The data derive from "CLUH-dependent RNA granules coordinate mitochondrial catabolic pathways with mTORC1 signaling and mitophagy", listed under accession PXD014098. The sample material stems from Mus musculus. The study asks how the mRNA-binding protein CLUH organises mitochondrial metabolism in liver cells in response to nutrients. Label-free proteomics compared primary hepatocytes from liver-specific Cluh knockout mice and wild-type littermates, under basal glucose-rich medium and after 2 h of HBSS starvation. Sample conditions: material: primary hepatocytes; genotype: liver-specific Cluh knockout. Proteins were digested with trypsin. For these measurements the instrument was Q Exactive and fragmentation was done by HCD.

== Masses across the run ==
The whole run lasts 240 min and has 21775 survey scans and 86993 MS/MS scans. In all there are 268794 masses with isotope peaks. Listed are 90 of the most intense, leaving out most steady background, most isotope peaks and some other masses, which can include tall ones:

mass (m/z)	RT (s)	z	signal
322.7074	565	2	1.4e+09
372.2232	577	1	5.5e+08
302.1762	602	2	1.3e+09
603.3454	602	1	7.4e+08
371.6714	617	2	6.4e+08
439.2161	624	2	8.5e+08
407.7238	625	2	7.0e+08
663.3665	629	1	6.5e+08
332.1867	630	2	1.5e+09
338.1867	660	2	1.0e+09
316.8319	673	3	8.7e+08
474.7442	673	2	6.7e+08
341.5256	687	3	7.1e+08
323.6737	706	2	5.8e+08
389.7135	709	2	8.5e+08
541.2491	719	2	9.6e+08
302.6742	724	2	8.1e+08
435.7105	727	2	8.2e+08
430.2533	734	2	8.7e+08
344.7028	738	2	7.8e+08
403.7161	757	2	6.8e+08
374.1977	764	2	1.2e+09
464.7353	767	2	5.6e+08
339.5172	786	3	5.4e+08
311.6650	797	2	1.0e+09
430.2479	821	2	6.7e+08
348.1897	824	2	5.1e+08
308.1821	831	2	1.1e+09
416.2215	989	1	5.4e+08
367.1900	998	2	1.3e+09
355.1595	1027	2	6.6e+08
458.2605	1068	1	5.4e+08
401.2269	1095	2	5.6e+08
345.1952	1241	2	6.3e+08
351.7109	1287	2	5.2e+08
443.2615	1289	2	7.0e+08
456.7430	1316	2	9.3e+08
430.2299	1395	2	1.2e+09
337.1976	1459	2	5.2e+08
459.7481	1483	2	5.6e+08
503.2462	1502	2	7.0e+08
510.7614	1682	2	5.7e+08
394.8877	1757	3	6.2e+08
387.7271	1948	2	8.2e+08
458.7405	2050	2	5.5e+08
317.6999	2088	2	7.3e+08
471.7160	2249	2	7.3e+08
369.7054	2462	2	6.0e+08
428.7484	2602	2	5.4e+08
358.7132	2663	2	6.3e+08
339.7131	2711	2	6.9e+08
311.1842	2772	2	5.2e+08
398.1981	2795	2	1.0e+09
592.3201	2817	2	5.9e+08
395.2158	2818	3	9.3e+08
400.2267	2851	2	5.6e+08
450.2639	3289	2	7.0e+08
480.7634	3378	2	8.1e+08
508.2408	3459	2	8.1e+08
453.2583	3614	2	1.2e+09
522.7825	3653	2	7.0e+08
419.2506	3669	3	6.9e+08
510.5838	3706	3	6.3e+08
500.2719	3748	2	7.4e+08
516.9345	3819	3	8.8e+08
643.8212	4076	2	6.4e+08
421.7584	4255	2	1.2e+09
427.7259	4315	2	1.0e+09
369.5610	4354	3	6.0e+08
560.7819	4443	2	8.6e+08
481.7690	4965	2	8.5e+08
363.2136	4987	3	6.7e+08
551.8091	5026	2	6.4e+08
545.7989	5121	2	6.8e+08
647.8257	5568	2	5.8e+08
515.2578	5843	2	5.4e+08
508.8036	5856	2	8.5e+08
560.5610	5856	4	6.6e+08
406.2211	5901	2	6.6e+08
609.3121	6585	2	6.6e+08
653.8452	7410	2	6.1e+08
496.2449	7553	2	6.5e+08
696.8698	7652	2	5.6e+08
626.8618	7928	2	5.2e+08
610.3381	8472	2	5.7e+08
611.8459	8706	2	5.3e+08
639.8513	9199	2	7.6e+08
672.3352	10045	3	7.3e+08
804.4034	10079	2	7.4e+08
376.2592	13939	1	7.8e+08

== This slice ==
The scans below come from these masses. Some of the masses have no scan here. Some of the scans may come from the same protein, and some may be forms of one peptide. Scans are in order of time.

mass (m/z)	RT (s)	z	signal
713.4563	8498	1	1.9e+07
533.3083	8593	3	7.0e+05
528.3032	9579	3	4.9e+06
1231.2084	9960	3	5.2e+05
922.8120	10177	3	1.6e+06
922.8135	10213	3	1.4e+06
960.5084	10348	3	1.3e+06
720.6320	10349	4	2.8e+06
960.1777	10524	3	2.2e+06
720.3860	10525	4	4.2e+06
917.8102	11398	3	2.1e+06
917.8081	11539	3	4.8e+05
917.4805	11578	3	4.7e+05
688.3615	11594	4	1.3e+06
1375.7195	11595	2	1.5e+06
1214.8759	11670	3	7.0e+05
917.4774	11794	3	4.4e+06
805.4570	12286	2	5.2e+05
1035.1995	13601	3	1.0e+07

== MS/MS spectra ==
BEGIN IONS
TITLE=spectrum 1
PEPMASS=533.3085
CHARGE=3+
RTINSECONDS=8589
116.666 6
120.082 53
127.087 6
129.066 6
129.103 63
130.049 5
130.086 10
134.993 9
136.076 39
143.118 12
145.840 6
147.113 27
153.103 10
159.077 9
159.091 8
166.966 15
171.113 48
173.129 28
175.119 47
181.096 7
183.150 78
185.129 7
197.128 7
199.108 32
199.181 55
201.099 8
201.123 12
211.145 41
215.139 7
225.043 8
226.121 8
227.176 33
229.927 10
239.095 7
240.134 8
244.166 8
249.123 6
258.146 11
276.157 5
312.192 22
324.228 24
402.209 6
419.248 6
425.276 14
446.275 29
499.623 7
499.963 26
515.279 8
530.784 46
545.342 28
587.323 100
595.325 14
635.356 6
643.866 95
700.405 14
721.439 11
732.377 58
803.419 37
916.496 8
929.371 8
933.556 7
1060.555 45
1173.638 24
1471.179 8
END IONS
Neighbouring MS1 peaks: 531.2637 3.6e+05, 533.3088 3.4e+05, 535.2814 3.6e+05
Peak annotations: no assignments
Peptide: unknown

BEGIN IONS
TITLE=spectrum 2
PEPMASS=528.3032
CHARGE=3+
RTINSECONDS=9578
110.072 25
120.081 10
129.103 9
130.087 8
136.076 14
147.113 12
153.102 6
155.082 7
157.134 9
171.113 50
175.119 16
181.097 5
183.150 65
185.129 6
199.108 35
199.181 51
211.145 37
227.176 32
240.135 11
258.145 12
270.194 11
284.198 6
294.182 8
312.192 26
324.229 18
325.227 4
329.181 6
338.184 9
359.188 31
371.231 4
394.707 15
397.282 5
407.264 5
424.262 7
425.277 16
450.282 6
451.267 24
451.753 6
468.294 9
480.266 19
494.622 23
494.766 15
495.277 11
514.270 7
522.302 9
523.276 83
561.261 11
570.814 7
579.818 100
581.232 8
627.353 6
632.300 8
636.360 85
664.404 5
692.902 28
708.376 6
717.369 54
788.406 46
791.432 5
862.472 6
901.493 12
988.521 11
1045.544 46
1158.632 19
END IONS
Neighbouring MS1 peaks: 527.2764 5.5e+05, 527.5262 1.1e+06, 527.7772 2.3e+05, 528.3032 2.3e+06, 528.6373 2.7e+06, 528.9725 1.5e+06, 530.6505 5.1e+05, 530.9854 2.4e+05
Peak annotations: {"y1": 175.119, "y2": 338.184, "y3": 451.267, "y5": 717.369, "y5++": 359.188, "y6": 788.406, "y6++": 394.707, "y7": 901.493, "y8": 988.521, "y8++": 494.766, "y9": 1045.544, "y9++": 523.276, "y10": 1158.632, "y10++": 579.818, "y11++": 636.360, "y12++": 692.902, "y13+++": 494.622, "b2": 199.108, "b3": 312.192, "b4": 425.277, "y9-H2O++": 514.270, "y10-H2O++": 570.814, "y11-H2O++": 627.353, "b2-H2O": 181.097, "b3-H2O": 294.182, "b4-H2O": 407.264, "b7-H2O": 664.404, "a2": 171.113, "a3": 284.198, "a4": 397.282, "parent-H2O+++": 522.302, "int LA-CO": 157.134, "int PI-CO": 183.150, "int LA": 185.129, "int IL-CO": 199.181, "int PI": 211.145, "int IL": 227.176, "int LGS-H2O": 240.135, "int LGS": 258.145, "int PIL": 324.229, "int GSLA": 329.181, "int LLGS": 371.231, "imm. H": 110.072, "imm. Y": 136.076}
Peptide: TPILLGSLAHQ[+0.9840]IYR
Match confidence: 98%
Runners-up: n/a
Protein: 3-hydroxyisobutyrate dehydrogenase, mitochondrial (Hibadh, Q99L13)

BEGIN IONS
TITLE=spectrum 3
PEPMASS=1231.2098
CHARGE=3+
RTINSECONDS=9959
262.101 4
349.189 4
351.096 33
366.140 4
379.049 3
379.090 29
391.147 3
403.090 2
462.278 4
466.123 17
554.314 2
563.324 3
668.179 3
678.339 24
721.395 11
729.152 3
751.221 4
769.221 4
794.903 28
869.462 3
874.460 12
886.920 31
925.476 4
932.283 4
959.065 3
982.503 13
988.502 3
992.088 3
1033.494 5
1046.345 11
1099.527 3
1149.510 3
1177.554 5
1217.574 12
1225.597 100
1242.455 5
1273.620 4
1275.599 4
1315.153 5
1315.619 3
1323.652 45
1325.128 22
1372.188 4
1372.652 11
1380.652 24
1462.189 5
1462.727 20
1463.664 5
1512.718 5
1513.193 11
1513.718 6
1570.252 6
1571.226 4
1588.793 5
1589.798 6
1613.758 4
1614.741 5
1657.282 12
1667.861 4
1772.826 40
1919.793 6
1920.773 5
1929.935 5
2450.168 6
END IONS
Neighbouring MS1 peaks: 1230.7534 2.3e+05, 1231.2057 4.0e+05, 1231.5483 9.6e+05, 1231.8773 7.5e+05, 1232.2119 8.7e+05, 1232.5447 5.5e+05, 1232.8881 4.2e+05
Peak annotations: {"y3": 349.189, "y4": 462.278, "y5": 563.324, "y7": 721.395, "y9": 925.476, "y10": 982.503, "y12": 1273.620, "y17": 1772.826, "y17++": 886.920, "y20++": 1033.494, "y24": 2450.168, "y24++": 1225.597, "y26++": 1323.652, "y27++": 1380.652, "y28++": 1462.189, "y29++": 1512.718, "y30++": 1570.252, "y31++": 1613.758, "y32++": 1657.282, "b8": 1046.345, "b10": 1242.455, "b17": 1919.793, "y26-NH3++": 1315.153, "b6-H2O": 751.221, "int SSDT": 391.147}
Peptide: C[+57.0215]W[+31.9898]SSDTYNPVPGVMHGVPSSNNYQGGFGTTLMAK
Match confidence: 90%
Runners-up: n/a
Protein: 3-hydroxyisobutyrate dehydrogenase, mitochondrial (Hibadh, Q99L13)

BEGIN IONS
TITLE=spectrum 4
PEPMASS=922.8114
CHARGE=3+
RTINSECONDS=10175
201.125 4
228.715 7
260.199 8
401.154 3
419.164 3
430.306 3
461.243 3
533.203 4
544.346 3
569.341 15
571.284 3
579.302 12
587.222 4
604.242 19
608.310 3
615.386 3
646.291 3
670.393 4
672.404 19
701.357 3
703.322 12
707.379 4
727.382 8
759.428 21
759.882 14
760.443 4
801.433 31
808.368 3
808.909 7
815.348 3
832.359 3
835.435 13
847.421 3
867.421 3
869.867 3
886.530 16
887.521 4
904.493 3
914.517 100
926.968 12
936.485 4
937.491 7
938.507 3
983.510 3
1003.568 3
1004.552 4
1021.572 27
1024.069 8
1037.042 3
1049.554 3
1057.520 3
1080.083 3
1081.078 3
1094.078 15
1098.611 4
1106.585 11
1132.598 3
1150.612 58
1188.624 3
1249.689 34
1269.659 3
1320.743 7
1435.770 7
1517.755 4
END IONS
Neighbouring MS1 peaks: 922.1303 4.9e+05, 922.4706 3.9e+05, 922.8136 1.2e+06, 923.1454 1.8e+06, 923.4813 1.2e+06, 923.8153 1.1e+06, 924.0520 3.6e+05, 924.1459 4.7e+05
Peak annotations: {"y2": 260.199, "y4": 430.306, "y5": 544.346, "y6": 615.386, "y7": 672.404, "y8": 759.428, "y10": 1021.572, "y11": 1150.612, "y12": 1249.689, "y13": 1320.743, "y18++": 926.968, "y19++": 983.510, "b5": 569.341, "b6": 670.393, "b7": 801.433, "b8": 914.517, "b10": 1098.611, "b14": 1517.755, "b15++": 808.909, "y9-H2O": 904.493, "y10-H2O": 1003.568, "y10-NH3": 1004.552, "y11-H2O": 1132.598, "int PSSM[+15.9949]": 419.164, "int PSSM[+15.9949]N": 533.203, "int PSSM[+15.9949]NA": 604.242}
Peptide: ADRIITMLPSSM[+15.9949]NAVEVYSGANGILK
Match confidence: 99%
Runners-up: n/a
Protein: 3-hydroxyisobutyrate dehydrogenase, mitochondrial (Hibadh, Q99L13)

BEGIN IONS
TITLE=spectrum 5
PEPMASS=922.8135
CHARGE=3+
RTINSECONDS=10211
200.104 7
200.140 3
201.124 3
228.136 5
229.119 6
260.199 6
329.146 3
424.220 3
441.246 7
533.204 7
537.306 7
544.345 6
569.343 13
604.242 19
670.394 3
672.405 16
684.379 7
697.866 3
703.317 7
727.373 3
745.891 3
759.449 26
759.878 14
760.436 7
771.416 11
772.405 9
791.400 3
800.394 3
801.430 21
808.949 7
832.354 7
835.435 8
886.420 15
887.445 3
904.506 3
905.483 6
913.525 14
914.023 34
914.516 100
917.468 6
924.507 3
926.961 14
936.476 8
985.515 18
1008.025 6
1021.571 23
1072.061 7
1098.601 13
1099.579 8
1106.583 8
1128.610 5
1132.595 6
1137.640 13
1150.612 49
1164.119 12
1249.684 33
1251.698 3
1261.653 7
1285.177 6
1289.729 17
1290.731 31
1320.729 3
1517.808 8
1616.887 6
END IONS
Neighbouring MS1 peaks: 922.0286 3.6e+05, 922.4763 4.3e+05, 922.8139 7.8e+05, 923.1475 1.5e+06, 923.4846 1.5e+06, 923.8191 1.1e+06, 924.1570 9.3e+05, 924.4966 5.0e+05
The same precursor as scan 4. Recurring here: scan 4's y2, y5, y7, y10, y11, y12, y13 and y18++.
Peak annotations: {"y2": 260.199, "y5": 544.345, "y7": 672.405, "y10": 1021.571, "y11": 1150.612, "y12": 1249.684, "y13": 1320.729, "y15++": 791.400, "y18++": 926.961, "b5": 569.343, "b6": 670.394, "b7": 801.430, "b8": 914.516, "b10": 1098.601, "y9-NH3": 905.483, "y11-H2O": 1132.595, "y15-CH4SO": 1517.808, "b15-NH3++": 800.394, "int VE-CO": 201.124, "int VE": 229.119, "int PSSM[+15.9949]N": 533.204, "int PSSM[+15.9949]NA": 604.242}
Peptide: ADRIITMLPSSM[+15.9949]NAVEVYSGANGILK
Match confidence: 99%
Runners-up: n/a
Protein: 3-hydroxyisobutyrate dehydrogenase, mitochondrial (Hibadh, Q99L13)

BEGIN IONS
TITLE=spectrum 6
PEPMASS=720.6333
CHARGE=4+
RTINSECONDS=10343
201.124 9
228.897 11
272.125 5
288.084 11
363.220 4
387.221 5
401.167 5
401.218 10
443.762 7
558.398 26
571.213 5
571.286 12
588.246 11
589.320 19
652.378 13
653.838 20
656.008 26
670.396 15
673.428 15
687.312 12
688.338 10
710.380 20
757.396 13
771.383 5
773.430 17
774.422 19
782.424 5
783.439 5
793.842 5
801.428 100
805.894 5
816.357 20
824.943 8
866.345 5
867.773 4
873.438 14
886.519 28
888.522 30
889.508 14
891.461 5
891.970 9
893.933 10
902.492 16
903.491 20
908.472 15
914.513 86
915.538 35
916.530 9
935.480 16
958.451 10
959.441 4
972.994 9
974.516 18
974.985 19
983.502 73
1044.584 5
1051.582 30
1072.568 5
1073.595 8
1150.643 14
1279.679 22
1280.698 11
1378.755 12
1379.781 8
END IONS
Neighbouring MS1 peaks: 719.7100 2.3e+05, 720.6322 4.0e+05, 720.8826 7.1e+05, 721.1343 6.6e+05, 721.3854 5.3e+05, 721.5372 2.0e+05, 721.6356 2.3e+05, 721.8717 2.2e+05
Compared with scan 5, this peptide measures about 113.09 Da heavier. The peaks in common include scan 5's b6, b7 and b8. Shifted by that mass, divided by the ion's charge: scan 5's y18++ to 983.502 (y19++ here).
Peak annotations: {"y5": 558.398, "y6": 673.428, "y9": 888.522, "y10": 1051.582, "y11": 1150.643, "y12": 1279.679, "y13": 1378.755, "y15++": 782.424, "y17++": 891.461, "y19++": 983.502, "y19+++": 656.008, "b6": 670.396, "b7": 801.428, "b7++": 401.218, "b8": 914.513, "y15-H2O++": 773.430, "y19-NH3++": 974.985, "b6-H2O": 652.378, "a8": 886.519, "int PSS": 272.125, "int PSSMNA": 588.246, "y17++ M+1": 891.970}
Peptide: ADRIITMLPSSMNAVEVYSGAN[+0.9840]GILKK
Match confidence: 90%
Runners-up: n/a
Protein: 3-hydroxyisobutyrate dehydrogenase, mitochondrial (Hibadh, Q99L13)

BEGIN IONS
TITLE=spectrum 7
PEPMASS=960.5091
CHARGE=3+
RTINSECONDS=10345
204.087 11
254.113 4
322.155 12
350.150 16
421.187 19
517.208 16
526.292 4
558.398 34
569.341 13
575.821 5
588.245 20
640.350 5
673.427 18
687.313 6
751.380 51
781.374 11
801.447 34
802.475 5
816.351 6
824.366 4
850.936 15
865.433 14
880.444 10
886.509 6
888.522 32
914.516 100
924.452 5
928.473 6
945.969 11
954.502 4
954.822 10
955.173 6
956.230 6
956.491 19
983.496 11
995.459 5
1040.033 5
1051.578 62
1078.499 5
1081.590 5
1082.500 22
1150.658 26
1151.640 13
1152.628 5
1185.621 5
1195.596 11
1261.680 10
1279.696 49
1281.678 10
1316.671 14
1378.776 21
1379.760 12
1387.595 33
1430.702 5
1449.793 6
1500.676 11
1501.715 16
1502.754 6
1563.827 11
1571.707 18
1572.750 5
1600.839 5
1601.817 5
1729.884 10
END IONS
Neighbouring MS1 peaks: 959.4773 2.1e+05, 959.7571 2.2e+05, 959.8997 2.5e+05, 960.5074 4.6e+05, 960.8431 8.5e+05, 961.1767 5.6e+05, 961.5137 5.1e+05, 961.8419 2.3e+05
The same neutral mass as scan 6, at another charge and at about the same time. Recurring here: that scan's y5, y6, y9, y10, y11, y12, y13 and y19++.
Peak annotations: {"y5": 558.398, "y6": 673.427, "y9": 888.522, "y10": 1051.578, "y10++": 526.292, "y11": 1150.658, "y11++": 575.821, "y12": 1279.696, "y12++": 640.350, "y13": 1378.776, "y14": 1449.793, "y15": 1563.827, "y19++": 983.496, "b5": 569.341, "b8": 914.516, "b11": 1185.621, "b12": 1316.671, "b13": 1430.702, "b14++": 751.380, "b15": 1600.839, "b16": 1729.884, "b16++": 865.433, "b19++": 1040.033, "y12-H2O": 1261.680, "b10-NH3": 1081.590, "parent-H2O+++": 954.502, "parent-NH3+++": 954.822, "int PSSMN": 517.208, "int PSSMNA": 588.245}
Peptide: ADRIITMLPSSMNAVEVYSGAN[+0.9840]GILKK
Match confidence: 98%
Runners-up: n/a
Protein: 3-hydroxyisobutyrate dehydrogenase, mitochondrial (Hibadh, Q99L13)

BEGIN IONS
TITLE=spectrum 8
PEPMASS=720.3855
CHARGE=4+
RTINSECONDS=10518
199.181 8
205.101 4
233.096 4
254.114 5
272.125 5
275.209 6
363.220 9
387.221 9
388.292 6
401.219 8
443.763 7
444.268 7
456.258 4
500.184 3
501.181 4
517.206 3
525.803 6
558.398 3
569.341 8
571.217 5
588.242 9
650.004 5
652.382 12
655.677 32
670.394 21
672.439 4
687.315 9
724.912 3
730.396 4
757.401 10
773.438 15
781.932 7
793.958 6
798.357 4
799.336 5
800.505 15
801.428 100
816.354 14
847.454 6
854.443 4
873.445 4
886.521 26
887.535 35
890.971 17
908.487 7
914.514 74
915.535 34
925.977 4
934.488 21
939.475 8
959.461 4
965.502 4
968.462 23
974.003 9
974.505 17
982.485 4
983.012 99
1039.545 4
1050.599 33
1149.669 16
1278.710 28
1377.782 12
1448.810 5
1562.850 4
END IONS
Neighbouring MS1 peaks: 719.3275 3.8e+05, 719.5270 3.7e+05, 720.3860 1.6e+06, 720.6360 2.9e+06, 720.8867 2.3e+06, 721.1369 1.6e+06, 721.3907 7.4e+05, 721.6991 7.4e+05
Compared with scan 6, this peptide measures about 0.99 Da lighter. Recurring here: that scan's b6, b7, b7++, b8 and y5. Moved by the same mass: that scan's y6 to 672.439, y9 to 887.535, y10 to 1050.599, y11 to 1149.669, y12 to 1278.710.
Peak annotations: {"y2": 275.209, "y3": 388.292, "y5": 558.398, "y6": 672.439, "y8": 800.505, "y9": 887.535, "y9++": 444.268, "y10": 1050.599, "y10++": 525.803, "y11": 1149.669, "y12": 1278.710, "y13": 1377.782, "y14": 1448.810, "y14++": 724.912, "y15": 1562.850, "y15++": 781.932, "y16++": 847.454, "y17++": 890.971, "y18++": 934.488, "y19++": 983.012, "y19+++": 655.677, "y20++": 1039.545, "b4": 456.258, "b5": 569.341, "b6": 670.394, "b7": 801.428, "b7++": 401.219, "b8": 914.514, "y18-NH3++": 925.977, "y19-H2O++": 974.003, "y19-NH3++": 974.505, "b6-H2O": 652.382, "a7": 773.438, "a8": 886.521, "int TM-CO": 205.101, "int TM": 233.096, "int PSS-H2O": 254.114, "int PSS": 272.125, "int PSSMN": 517.206, "int PSSMNA": 588.242}
Peptide: ADRIITMLPSSMNAVEVYSGANGILKK
Match confidence: 99%
Runners-up: n/a
Protein: 3-hydroxyisobutyrate dehydrogenase, mitochondrial (Hibadh, Q99L13)

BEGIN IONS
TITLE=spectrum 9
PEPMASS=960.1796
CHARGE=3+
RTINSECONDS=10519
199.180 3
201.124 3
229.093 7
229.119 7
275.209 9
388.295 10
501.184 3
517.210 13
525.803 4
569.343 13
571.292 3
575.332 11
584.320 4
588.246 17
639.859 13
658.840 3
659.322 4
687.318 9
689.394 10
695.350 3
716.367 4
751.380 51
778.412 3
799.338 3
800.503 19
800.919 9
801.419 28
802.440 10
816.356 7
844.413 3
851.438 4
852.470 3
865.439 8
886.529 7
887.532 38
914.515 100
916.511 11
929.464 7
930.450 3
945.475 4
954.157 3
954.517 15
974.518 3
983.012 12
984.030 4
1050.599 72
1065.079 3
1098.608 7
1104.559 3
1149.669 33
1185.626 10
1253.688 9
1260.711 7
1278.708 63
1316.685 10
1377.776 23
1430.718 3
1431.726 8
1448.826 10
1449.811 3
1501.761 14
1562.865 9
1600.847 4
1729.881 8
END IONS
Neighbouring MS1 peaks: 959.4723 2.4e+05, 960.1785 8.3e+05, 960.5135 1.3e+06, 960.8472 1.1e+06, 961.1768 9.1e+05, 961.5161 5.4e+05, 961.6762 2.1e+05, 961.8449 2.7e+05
The same neutral mass as scan 8, in a different charge state and at about the same time. The peaks in common include scan 8's y10, y10++, y11, y12, y13, y14, y15 and y19++.
Peak annotations: {"y2": 275.209, "y3": 388.295, "y8": 800.503, "y9": 887.532, "y10": 1050.599, "y10++": 525.803, "y11": 1149.669, "y11++": 575.332, "y12": 1278.708, "y12++": 639.859, "y13": 1377.776, "y13++": 689.394, "y14": 1448.826, "y15": 1562.865, "y19++": 983.012, "b5": 569.343, "b7": 801.419, "b8": 914.515, "b10": 1098.608, "b11": 1185.626, "b12": 1316.685, "b12++": 658.840, "b13": 1430.718, "b14": 1501.761, "b14++": 751.380, "b15": 1600.847, "b15++": 800.919, "b16": 1729.881, "b16++": 865.439, "y12-H2O": 1260.711, "b11-H2O++": 584.320, "parent-NH3+++": 954.517, "int VE-CO": 201.124, "int VE": 229.119, "int PSSMN": 517.210, "int PSSMNA": 588.246}
Peptide: ADRIITMLPSSMNAVEVYSGANGILKK
Match confidence: 99%
Runners-up: n/a
Protein: 3-hydroxyisobutyrate dehydrogenase, mitochondrial (Hibadh, Q99L13)

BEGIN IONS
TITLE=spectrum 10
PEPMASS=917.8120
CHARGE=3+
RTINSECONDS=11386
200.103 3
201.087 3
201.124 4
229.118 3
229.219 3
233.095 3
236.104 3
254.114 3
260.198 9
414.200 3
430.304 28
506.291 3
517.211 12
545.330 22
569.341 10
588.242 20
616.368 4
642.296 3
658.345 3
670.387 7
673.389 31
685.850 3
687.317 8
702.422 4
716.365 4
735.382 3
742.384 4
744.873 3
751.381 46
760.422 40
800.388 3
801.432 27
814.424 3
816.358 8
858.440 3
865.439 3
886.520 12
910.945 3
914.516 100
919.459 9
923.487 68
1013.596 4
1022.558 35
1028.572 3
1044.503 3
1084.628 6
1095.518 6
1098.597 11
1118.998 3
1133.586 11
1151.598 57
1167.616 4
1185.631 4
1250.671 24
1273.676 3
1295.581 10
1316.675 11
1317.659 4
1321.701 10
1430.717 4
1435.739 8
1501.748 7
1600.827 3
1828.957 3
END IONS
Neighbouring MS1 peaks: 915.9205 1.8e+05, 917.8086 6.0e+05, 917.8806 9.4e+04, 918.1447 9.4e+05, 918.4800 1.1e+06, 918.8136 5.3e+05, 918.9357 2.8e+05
Against scan 6, the neutral mass is about 128.09 Da lighter. Shared peaks include scan 6's b6, b7 and b8. Shifted by that mass: that scan's y5 to 430.304 (y4 here), y6 to 545.330 (y5 here), y9 to 760.422 (y8 here), y10 to 923.487 (y9 here), y11 to 1022.558 (y10 here).
Peak annotations: {"y2": 260.198, "y4": 430.304, "y5": 545.330, "y6": 616.368, "y7": 673.389, "y8": 760.422, "y9": 923.487, "y10": 1022.558, "y11": 1151.598, "y12": 1250.671, "y13": 1321.701, "y14": 1435.739, "y18++": 919.459, "b5": 569.341, "b6": 670.387, "b7": 801.432, "b8": 914.516, "b9++": 506.291, "b10": 1098.597, "b11": 1185.631, "b12": 1316.675, "b13": 1430.717, "b14": 1501.748, "b14++": 751.381, "b15": 1600.827, "b16++": 865.439, "b17": 1828.957, "y11-H2O": 1133.586, "y18-NH3++": 910.945, "b11-H2O": 1167.616, "b14-H2O++": 742.384, "a8": 886.520, "int VE-CO": 201.124, "int VE": 229.118, "int TM": 233.095, "int NAVE": 414.200, "int PSSMN": 517.211, "int PSSMNA": 588.242}
Peptide: ADRIITMLPSSMNAVEVYSGAN[+0.9840]GILK
Match confidence: 99%
Runners-up: n/a
Protein: 3-hydroxyisobutyrate dehydrogenase, mitochondrial (Hibadh, Q99L13)

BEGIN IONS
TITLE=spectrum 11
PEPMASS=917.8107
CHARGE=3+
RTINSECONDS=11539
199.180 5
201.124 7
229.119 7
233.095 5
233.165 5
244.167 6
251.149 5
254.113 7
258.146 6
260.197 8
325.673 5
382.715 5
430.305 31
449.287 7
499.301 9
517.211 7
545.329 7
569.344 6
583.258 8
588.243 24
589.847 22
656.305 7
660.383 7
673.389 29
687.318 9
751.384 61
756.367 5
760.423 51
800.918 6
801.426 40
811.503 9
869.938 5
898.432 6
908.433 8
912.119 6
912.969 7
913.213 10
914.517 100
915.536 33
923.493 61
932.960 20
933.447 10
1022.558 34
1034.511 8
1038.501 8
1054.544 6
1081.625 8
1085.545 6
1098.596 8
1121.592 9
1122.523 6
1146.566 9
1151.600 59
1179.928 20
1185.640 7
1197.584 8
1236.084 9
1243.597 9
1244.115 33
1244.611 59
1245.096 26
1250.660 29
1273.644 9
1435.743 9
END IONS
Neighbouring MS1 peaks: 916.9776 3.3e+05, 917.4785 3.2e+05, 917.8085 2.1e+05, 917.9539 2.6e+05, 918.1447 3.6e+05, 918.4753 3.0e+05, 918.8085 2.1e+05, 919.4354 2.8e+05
The same precursor as scan 10, but 3 min later. Recurring here: that scan's y5, y7, y8, y9, y10, y11, y12 and y14.
Peak annotations: {"y2": 260.197, "y4": 430.305, "y5": 545.329, "y7": 673.389, "y8": 760.423, "y9": 923.493, "y10": 1022.558, "y11": 1151.600, "y12": 1250.660, "y14": 1435.743, "b5": 569.344, "b7": 801.426, "b8": 914.517, "b10": 1098.596, "b11": 1185.640, "b14++": 751.384, "b15++": 800.918, "int VE-CO": 201.124, "int VE": 229.119, "int TM": 233.095, "int PSSMN": 517.211}
Peptide: ADRIITMLPSSMNAVEVYSGAN[+0.9840]GILK
Match confidence: 99%
Runners-up: n/a
Protein: 3-hydroxyisobutyrate dehydrogenase, mitochondrial (Hibadh, Q99L13)

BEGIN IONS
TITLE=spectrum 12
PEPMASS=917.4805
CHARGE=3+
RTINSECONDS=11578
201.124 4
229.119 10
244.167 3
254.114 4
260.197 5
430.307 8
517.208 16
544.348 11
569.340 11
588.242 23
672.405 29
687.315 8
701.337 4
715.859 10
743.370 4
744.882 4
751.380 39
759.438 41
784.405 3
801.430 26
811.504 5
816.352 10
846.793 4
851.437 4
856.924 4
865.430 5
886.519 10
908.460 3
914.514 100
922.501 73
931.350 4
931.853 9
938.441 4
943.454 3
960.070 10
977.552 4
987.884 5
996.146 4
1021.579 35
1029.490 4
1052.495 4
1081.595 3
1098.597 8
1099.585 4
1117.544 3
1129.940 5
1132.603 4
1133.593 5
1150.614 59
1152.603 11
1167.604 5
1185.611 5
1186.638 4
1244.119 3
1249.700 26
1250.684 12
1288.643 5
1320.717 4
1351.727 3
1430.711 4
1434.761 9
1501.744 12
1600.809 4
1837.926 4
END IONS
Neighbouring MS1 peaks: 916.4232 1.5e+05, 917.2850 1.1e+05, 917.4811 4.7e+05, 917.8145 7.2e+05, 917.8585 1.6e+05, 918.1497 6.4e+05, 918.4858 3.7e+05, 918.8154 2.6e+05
Against scan 11, the neutral mass is about 0.99 Da lighter. The peaks in common include scan 11's b5, b7, b8, b10, b14++, y2 and y4. Shifted by that mass: scan 11's y5 to 544.348, y7 to 672.405, y8 to 759.438, y9 to 922.501, y10 to 1021.579.
Peak annotations: {"y2": 260.197, "y4": 430.307, "y5": 544.348, "y7": 672.405, "y8": 759.438, "y9": 922.501, "y10": 1021.579, "y11": 1150.614, "y13": 1320.717, "y14": 1434.761, "b5": 569.340, "b7": 801.430, "b8": 914.514, "b10": 1098.597, "b13": 1430.711, "b13++": 715.859, "b14": 1501.744, "b14++": 751.380, "b15": 1600.809, "b16++": 865.430, "y11-H2O": 1132.603, "y11-NH3": 1133.593, "b7-NH3": 784.405, "b11-H2O": 1167.604, "b16-NH3++": 856.924, "a8": 886.519, "int VE-CO": 201.124, "int VE": 229.119, "int PSSMN": 517.208, "int PSSMNA": 588.242}
Peptide: ADRIITMLPSSMNAVEVYSGANGILK
Match confidence: 99%
Runners-up: n/a
Protein: 3-hydroxyisobutyrate dehydrogenase, mitochondrial (Hibadh, Q99L13)

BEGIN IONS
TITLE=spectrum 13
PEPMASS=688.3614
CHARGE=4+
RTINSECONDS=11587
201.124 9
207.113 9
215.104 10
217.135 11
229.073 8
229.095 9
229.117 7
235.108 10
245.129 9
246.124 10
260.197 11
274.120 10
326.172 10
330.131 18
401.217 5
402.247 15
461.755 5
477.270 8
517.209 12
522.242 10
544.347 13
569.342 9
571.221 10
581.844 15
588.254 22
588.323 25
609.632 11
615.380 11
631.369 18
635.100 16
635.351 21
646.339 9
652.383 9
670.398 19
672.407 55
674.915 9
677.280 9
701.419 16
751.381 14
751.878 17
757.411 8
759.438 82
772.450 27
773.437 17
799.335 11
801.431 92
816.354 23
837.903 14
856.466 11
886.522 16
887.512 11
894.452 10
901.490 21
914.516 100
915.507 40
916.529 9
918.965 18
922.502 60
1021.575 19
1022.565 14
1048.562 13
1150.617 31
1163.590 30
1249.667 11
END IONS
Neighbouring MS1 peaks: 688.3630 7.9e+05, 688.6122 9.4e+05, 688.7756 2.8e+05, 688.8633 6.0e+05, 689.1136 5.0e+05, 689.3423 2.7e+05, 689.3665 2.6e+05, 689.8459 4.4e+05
Same neutral mass as scan 12, at another charge and at about the same time. The peaks in common include scan 12's b14++, y2, y5, y7, y8, y9, y10 and y11.
Peak annotations: {"y2": 260.197, "y5": 544.347, "y6": 615.380, "y7": 672.407, "y8": 759.438, "y9": 922.502, "y9++": 461.755, "y10": 1021.575, "y11": 1150.617, "y18++": 918.965, "b5": 569.342, "b7": 801.431, "b7++": 401.217, "b8": 914.516, "b14++": 751.381, "b6-H2O": 652.383, "a7": 773.437, "a8": 886.522, "int VE-CO": 201.124, "int VE": 229.117, "int PSSMN": 517.209, "b14++ M+1": 751.878}
Peptide: ADRIITMLPSSMNAVEVYSGANGILK
Match confidence: 99%
Runners-up: n/a
Protein: 3-hydroxyisobutyrate dehydrogenase, mitochondrial (Hibadh, Q99L13)
Likely co-fragmented peptide: DVDFEAIWGAVR/2 at m/z 689.34, with b2 215.104, b3 330.131, y4 402.247, y5 588.323, b6 677.280, y7 772.450, y8 901.490, y9 1048.562, y10 1163.590

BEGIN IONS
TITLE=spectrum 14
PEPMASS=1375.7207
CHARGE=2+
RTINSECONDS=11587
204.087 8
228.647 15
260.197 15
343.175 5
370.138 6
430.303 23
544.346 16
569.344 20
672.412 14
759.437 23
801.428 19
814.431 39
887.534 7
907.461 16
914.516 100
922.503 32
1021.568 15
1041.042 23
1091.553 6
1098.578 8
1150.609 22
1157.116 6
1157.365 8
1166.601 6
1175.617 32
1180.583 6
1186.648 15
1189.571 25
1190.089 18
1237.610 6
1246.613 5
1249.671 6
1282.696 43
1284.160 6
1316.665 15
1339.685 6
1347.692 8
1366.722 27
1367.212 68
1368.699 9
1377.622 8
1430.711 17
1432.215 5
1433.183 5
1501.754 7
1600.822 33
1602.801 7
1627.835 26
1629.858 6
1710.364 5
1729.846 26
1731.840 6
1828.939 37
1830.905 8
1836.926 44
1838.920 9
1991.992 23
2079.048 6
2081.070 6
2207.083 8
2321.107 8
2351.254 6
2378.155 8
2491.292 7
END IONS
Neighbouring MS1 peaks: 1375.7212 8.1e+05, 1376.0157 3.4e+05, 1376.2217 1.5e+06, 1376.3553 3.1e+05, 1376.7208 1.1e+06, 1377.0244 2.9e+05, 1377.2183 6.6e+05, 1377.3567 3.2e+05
The same neutral mass as scan 12, in a different charge state and at about the same time. The peaks in common include scan 12's y2, y4, y5, y7, y8, y9, y10 and y11.
Peak annotations: {"y2": 260.197, "y4": 430.303, "y5": 544.346, "y7": 672.412, "y8": 759.437, "y9": 922.503, "y10": 1021.568, "y11": 1150.609, "y12": 1249.671, "y18": 1836.926, "y20": 2081.070, "y20++": 1041.042, "y21++": 1091.553, "y24++": 1282.696, "b3": 343.175, "b5": 569.344, "b7": 801.428, "b8": 914.516, "b10": 1098.578, "b12": 1316.665, "b13": 1430.711, "b14": 1501.754, "b15": 1600.822, "b16": 1729.846, "b17": 1828.939, "b18": 1991.992, "b19": 2079.048, "b21": 2207.083, "b22": 2321.107, "b23": 2378.155, "b23++": 1189.571, "b23-H2O++": 1180.583, "b24-NH3++": 1237.610, "parent-H2O++": 1366.722, "parent-NH3++": 1367.212}
Peptide: ADRIITMLPSSMNAVEVYSGANGILK
Match confidence: 99%
Runners-up: n/a
Protein: 3-hydroxyisobutyrate dehydrogenase, mitochondrial (Hibadh, Q99L13)

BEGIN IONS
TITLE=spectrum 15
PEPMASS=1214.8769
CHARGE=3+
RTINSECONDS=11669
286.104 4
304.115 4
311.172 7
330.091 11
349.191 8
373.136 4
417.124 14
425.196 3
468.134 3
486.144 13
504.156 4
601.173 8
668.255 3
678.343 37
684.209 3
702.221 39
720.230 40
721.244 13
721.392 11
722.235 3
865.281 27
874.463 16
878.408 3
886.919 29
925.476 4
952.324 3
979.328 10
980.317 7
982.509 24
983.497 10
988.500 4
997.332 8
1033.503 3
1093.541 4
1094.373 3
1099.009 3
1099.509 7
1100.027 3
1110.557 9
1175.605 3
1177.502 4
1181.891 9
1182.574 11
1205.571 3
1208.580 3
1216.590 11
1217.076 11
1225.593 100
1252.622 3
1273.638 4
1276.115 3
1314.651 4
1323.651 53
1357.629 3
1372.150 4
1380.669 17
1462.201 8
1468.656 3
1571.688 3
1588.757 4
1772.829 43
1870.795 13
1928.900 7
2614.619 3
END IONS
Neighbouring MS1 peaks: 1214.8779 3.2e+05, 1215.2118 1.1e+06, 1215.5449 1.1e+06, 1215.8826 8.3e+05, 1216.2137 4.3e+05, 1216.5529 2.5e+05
Against scan 3, this peptide measures about 49.00 Da lighter. Shared peaks include that scan's y12, y17, y17++, y20++, y24++, y26++, y27++ and y28++. Moved by the same mass: scan 3's b8 to 997.332, b17 to 1870.795.
Peak annotations: {"y3": 349.191, "y7": 721.392, "y9": 925.476, "y10": 982.509, "y11": 1110.557, "y12": 1273.638, "y15": 1588.757, "y17": 1772.829, "y17++": 886.919, "y19": 1928.900, "y20++": 1033.503, "y21++": 1099.009, "y24++": 1225.593, "y26++": 1323.651, "y27++": 1380.669, "y28++": 1462.201, "b2": 330.091, "b3": 417.124, "b4": 504.156, "b6": 720.230, "b8": 997.332, "b9": 1094.373, "b17": 1870.795, "y11-NH3": 1093.541, "y15-NH3": 1571.688, "y17-NH3++": 878.408, "y24-H2O++": 1216.590, "y24-NH3++": 1217.076, "y26-H2O++": 1314.651, "y27-NH3++": 1372.150, "b4-H2O": 486.144, "b5-H2O": 601.173, "b6-H2O": 702.221, "b7-H2O": 865.281, "b8-H2O": 979.328, "b8-NH3": 980.317, "int SDT-H2O": 286.104, "int SDT": 304.115, "int NPV": 311.172, "int GVMH": 425.196, "y21++ M+1": 1099.509}
Peptide: C[+39.9949]WSSDTYNPVPGVMHGVPSSNNYQGGFGTTLMAK
Match confidence: 75%
Runners-up: n/a
Protein: 3-hydroxyisobutyrate dehydrogenase, mitochondrial (Hibadh, Q99L13), if the peptide is right

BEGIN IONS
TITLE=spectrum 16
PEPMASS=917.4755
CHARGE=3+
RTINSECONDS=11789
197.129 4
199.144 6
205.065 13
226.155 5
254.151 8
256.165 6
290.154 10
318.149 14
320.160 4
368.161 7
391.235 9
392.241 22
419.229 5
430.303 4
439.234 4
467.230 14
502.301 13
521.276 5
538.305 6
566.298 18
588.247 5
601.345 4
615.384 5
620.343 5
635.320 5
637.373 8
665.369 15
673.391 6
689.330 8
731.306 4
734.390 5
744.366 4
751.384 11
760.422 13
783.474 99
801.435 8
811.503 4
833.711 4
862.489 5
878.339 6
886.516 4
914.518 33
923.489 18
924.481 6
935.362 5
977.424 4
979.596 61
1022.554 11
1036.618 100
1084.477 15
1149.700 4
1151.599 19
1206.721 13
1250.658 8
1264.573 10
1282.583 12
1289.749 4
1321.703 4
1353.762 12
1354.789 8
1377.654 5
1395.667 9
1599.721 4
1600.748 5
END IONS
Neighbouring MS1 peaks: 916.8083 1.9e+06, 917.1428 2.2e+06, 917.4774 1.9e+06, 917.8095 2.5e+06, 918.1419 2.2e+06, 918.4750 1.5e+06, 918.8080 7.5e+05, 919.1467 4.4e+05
The same neutral mass as scan 13, in a different charge state, but 3 min later. Shared peaks include that scan's b7, b8, b14++ and y6.
Peak annotations: {"y4": 430.303, "y6": 615.384, "b7": 801.435, "b8": 914.518, "b14++": 751.384, "b4-NH3": 439.234}
Peptide: ADRIITMLPSSMNAVEVYSGANGILK
Match confidence: 60%
Runners-up: n/a
Protein: 3-hydroxyisobutyrate dehydrogenase, mitochondrial (Hibadh, Q99L13), if the peptide is right

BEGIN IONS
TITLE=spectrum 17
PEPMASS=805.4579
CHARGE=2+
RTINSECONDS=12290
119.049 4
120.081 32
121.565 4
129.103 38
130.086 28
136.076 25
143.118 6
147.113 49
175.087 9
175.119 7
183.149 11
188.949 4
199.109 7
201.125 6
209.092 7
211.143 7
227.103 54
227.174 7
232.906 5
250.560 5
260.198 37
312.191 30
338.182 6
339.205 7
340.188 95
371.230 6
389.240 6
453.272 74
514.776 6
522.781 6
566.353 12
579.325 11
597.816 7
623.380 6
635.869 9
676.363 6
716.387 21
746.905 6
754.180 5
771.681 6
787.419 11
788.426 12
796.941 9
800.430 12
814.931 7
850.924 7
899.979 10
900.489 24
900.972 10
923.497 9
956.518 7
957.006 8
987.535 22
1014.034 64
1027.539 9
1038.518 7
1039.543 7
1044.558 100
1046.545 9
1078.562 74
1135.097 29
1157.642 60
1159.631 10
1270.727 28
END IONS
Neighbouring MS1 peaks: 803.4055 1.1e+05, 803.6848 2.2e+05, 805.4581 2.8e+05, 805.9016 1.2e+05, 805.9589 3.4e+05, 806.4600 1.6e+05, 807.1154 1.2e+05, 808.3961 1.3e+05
Peak annotations: {"y1": 175.119, "y2": 338.182, "y4": 579.325, "y5": 716.387, "y6": 787.419, "y8": 987.535, "y9": 1044.558, "y9++": 522.781, "y10": 1157.642, "y11": 1270.727, "y11++": 635.869, "b2": 227.103, "b3": 340.188, "b4": 453.272, "b5": 566.353, "b6": 623.380, "b11": 1159.631, "y9-NH3": 1027.539, "b2-H2O": 209.092, "a2": 199.109, "a3": 312.191, "parent-NH3++": 796.941, "int PI-CO": 183.149, "int SL": 201.125, "int PI": 211.143, "int IL": 227.174, "int LLGS": 371.230, "imm. Y": 136.076}
Peptide: [+27.9949]-TPILLGSLAHQIYR
Match confidence: 70%
Runners-up: T[+27.9949]PILLGSLAHQIYR (15%)
The fragments leave the site open.
Protein: 3-hydroxyisobutyrate dehydrogenase, mitochondrial (Hibadh, Q99L13)

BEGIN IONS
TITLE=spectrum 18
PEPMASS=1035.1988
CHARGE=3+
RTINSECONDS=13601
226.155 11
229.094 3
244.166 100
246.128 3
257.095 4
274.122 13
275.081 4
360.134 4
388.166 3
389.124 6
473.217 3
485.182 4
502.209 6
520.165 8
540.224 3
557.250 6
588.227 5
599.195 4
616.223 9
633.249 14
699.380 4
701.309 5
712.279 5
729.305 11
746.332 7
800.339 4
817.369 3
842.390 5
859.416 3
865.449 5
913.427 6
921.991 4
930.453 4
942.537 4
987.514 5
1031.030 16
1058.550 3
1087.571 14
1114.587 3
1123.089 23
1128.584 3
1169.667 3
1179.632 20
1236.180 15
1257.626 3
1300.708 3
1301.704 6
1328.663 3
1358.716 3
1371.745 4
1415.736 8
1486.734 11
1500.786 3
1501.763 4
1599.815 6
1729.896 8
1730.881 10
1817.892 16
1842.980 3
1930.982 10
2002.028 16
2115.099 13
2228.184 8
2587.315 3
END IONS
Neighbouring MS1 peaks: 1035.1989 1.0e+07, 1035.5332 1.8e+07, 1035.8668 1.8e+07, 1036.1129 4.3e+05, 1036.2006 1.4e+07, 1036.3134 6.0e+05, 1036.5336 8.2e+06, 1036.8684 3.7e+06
Peak annotations: {"y2": 244.166, "y9": 942.537, "y11": 1169.667, "y12": 1300.708, "y13": 1371.745, "y14": 1500.786, "y17": 1729.896, "y17++": 865.449, "y18": 1842.980, "y18++": 921.991, "y19++": 987.514, "y20++": 1031.030, "y21++": 1087.571, "y22++": 1123.089, "y23++": 1179.632, "y24++": 1236.180, "y25++": 1301.704, "y26++": 1358.716, "y27++": 1415.736, "b2": 274.122, "b3": 388.166, "b4": 502.209, "b5": 633.249, "b6": 746.332, "b7": 859.416, "b8": 930.453, "y2-H2O": 226.155, "y22-NH3++": 1114.587, "b4-NH3": 485.182, "b5-NH3": 616.223, "b6-NH3": 729.305, "b7-NH3": 842.390, "b8-NH3": 913.427, "a2": 246.128, "int NN": 229.094, "int C[+57.0215]N": 275.081, "int NNM": 360.134, "int C[+57.0215]NN": 389.124, "int NNML": 473.217, "int C[+57.0215]NNM": 520.165}
Peptide: IC[+57.0215]NNMLLAISMIGTAEAMNLGIRSGLDPK
Match confidence: 99%
Runners-up: n/a
Protein: 3-hydroxyisobutyrate dehydrogenase, mitochondrial (Hibadh, Q99L13)

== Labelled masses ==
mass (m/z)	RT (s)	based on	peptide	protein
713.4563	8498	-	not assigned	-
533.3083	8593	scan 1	not assigned	-
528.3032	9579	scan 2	TPILLGSLAHQ[+0.9840]IYR	Hibadh
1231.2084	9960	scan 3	C[+57.0215]W[+31.9898]SSDTYNPVPGVMHGVPSSNNYQGGFGTTLMAK	Hibadh
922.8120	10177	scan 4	ADRIITMLPSSM[+15.9949]NAVEVYSGANGILK	Hibadh
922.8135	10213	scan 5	ADRIITMLPSSM[+15.9949]NAVEVYSGANGILK	Hibadh
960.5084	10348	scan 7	ADRIITMLPSSMNAVEVYSGAN[+0.9840]GILKK	Hibadh
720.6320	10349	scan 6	ADRIITMLPSSMNAVEVYSGAN[+0.9840]GILKK	Hibadh
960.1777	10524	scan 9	ADRIITMLPSSMNAVEVYSGANGILKK	Hibadh
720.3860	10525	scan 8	ADRIITMLPSSMNAVEVYSGANGILKK	Hibadh
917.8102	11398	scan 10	ADRIITMLPSSMNAVEVYSGAN[+0.9840]GILK	Hibadh
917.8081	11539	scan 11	ADRIITMLPSSMNAVEVYSGAN[+0.9840]GILK	Hibadh
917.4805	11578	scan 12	ADRIITMLPSSMNAVEVYSGANGILK	Hibadh
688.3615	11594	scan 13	ADRIITMLPSSMNAVEVYSGANGILK	Hibadh
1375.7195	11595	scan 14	ADRIITMLPSSMNAVEVYSGANGILK	Hibadh
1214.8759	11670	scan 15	C[+39.9949]WSSDTYNPVPGVMHGVPSSNNYQGGFGTTLMAK (uncertain)	Hibadh, if the peptide is right
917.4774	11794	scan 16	ADRIITMLPSSMNAVEVYSGANGILK (uncertain)	Hibadh, if the peptide is right
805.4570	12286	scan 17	[+27.9949]-TPILLGSLAHQIYR (site uncertain)	Hibadh
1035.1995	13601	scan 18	IC[+57.0215]NNMLLAISMIGTAEAMNLGIRSGLDPK	Hibadh

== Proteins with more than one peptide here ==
- Scans 2, 3, 4, 5, 6, 7, 8, 9, 10, 11, 12, 13, 14, 17 and 18: 5 peptides of 3-hydroxyisobutyrate dehydrogenase, mitochondrial (Hibadh, Q99L13). These scans cover residues 95-121, 209-237, 250-283 and 297-310 of its 335 residues. Scans 15 and 16 may belong here too.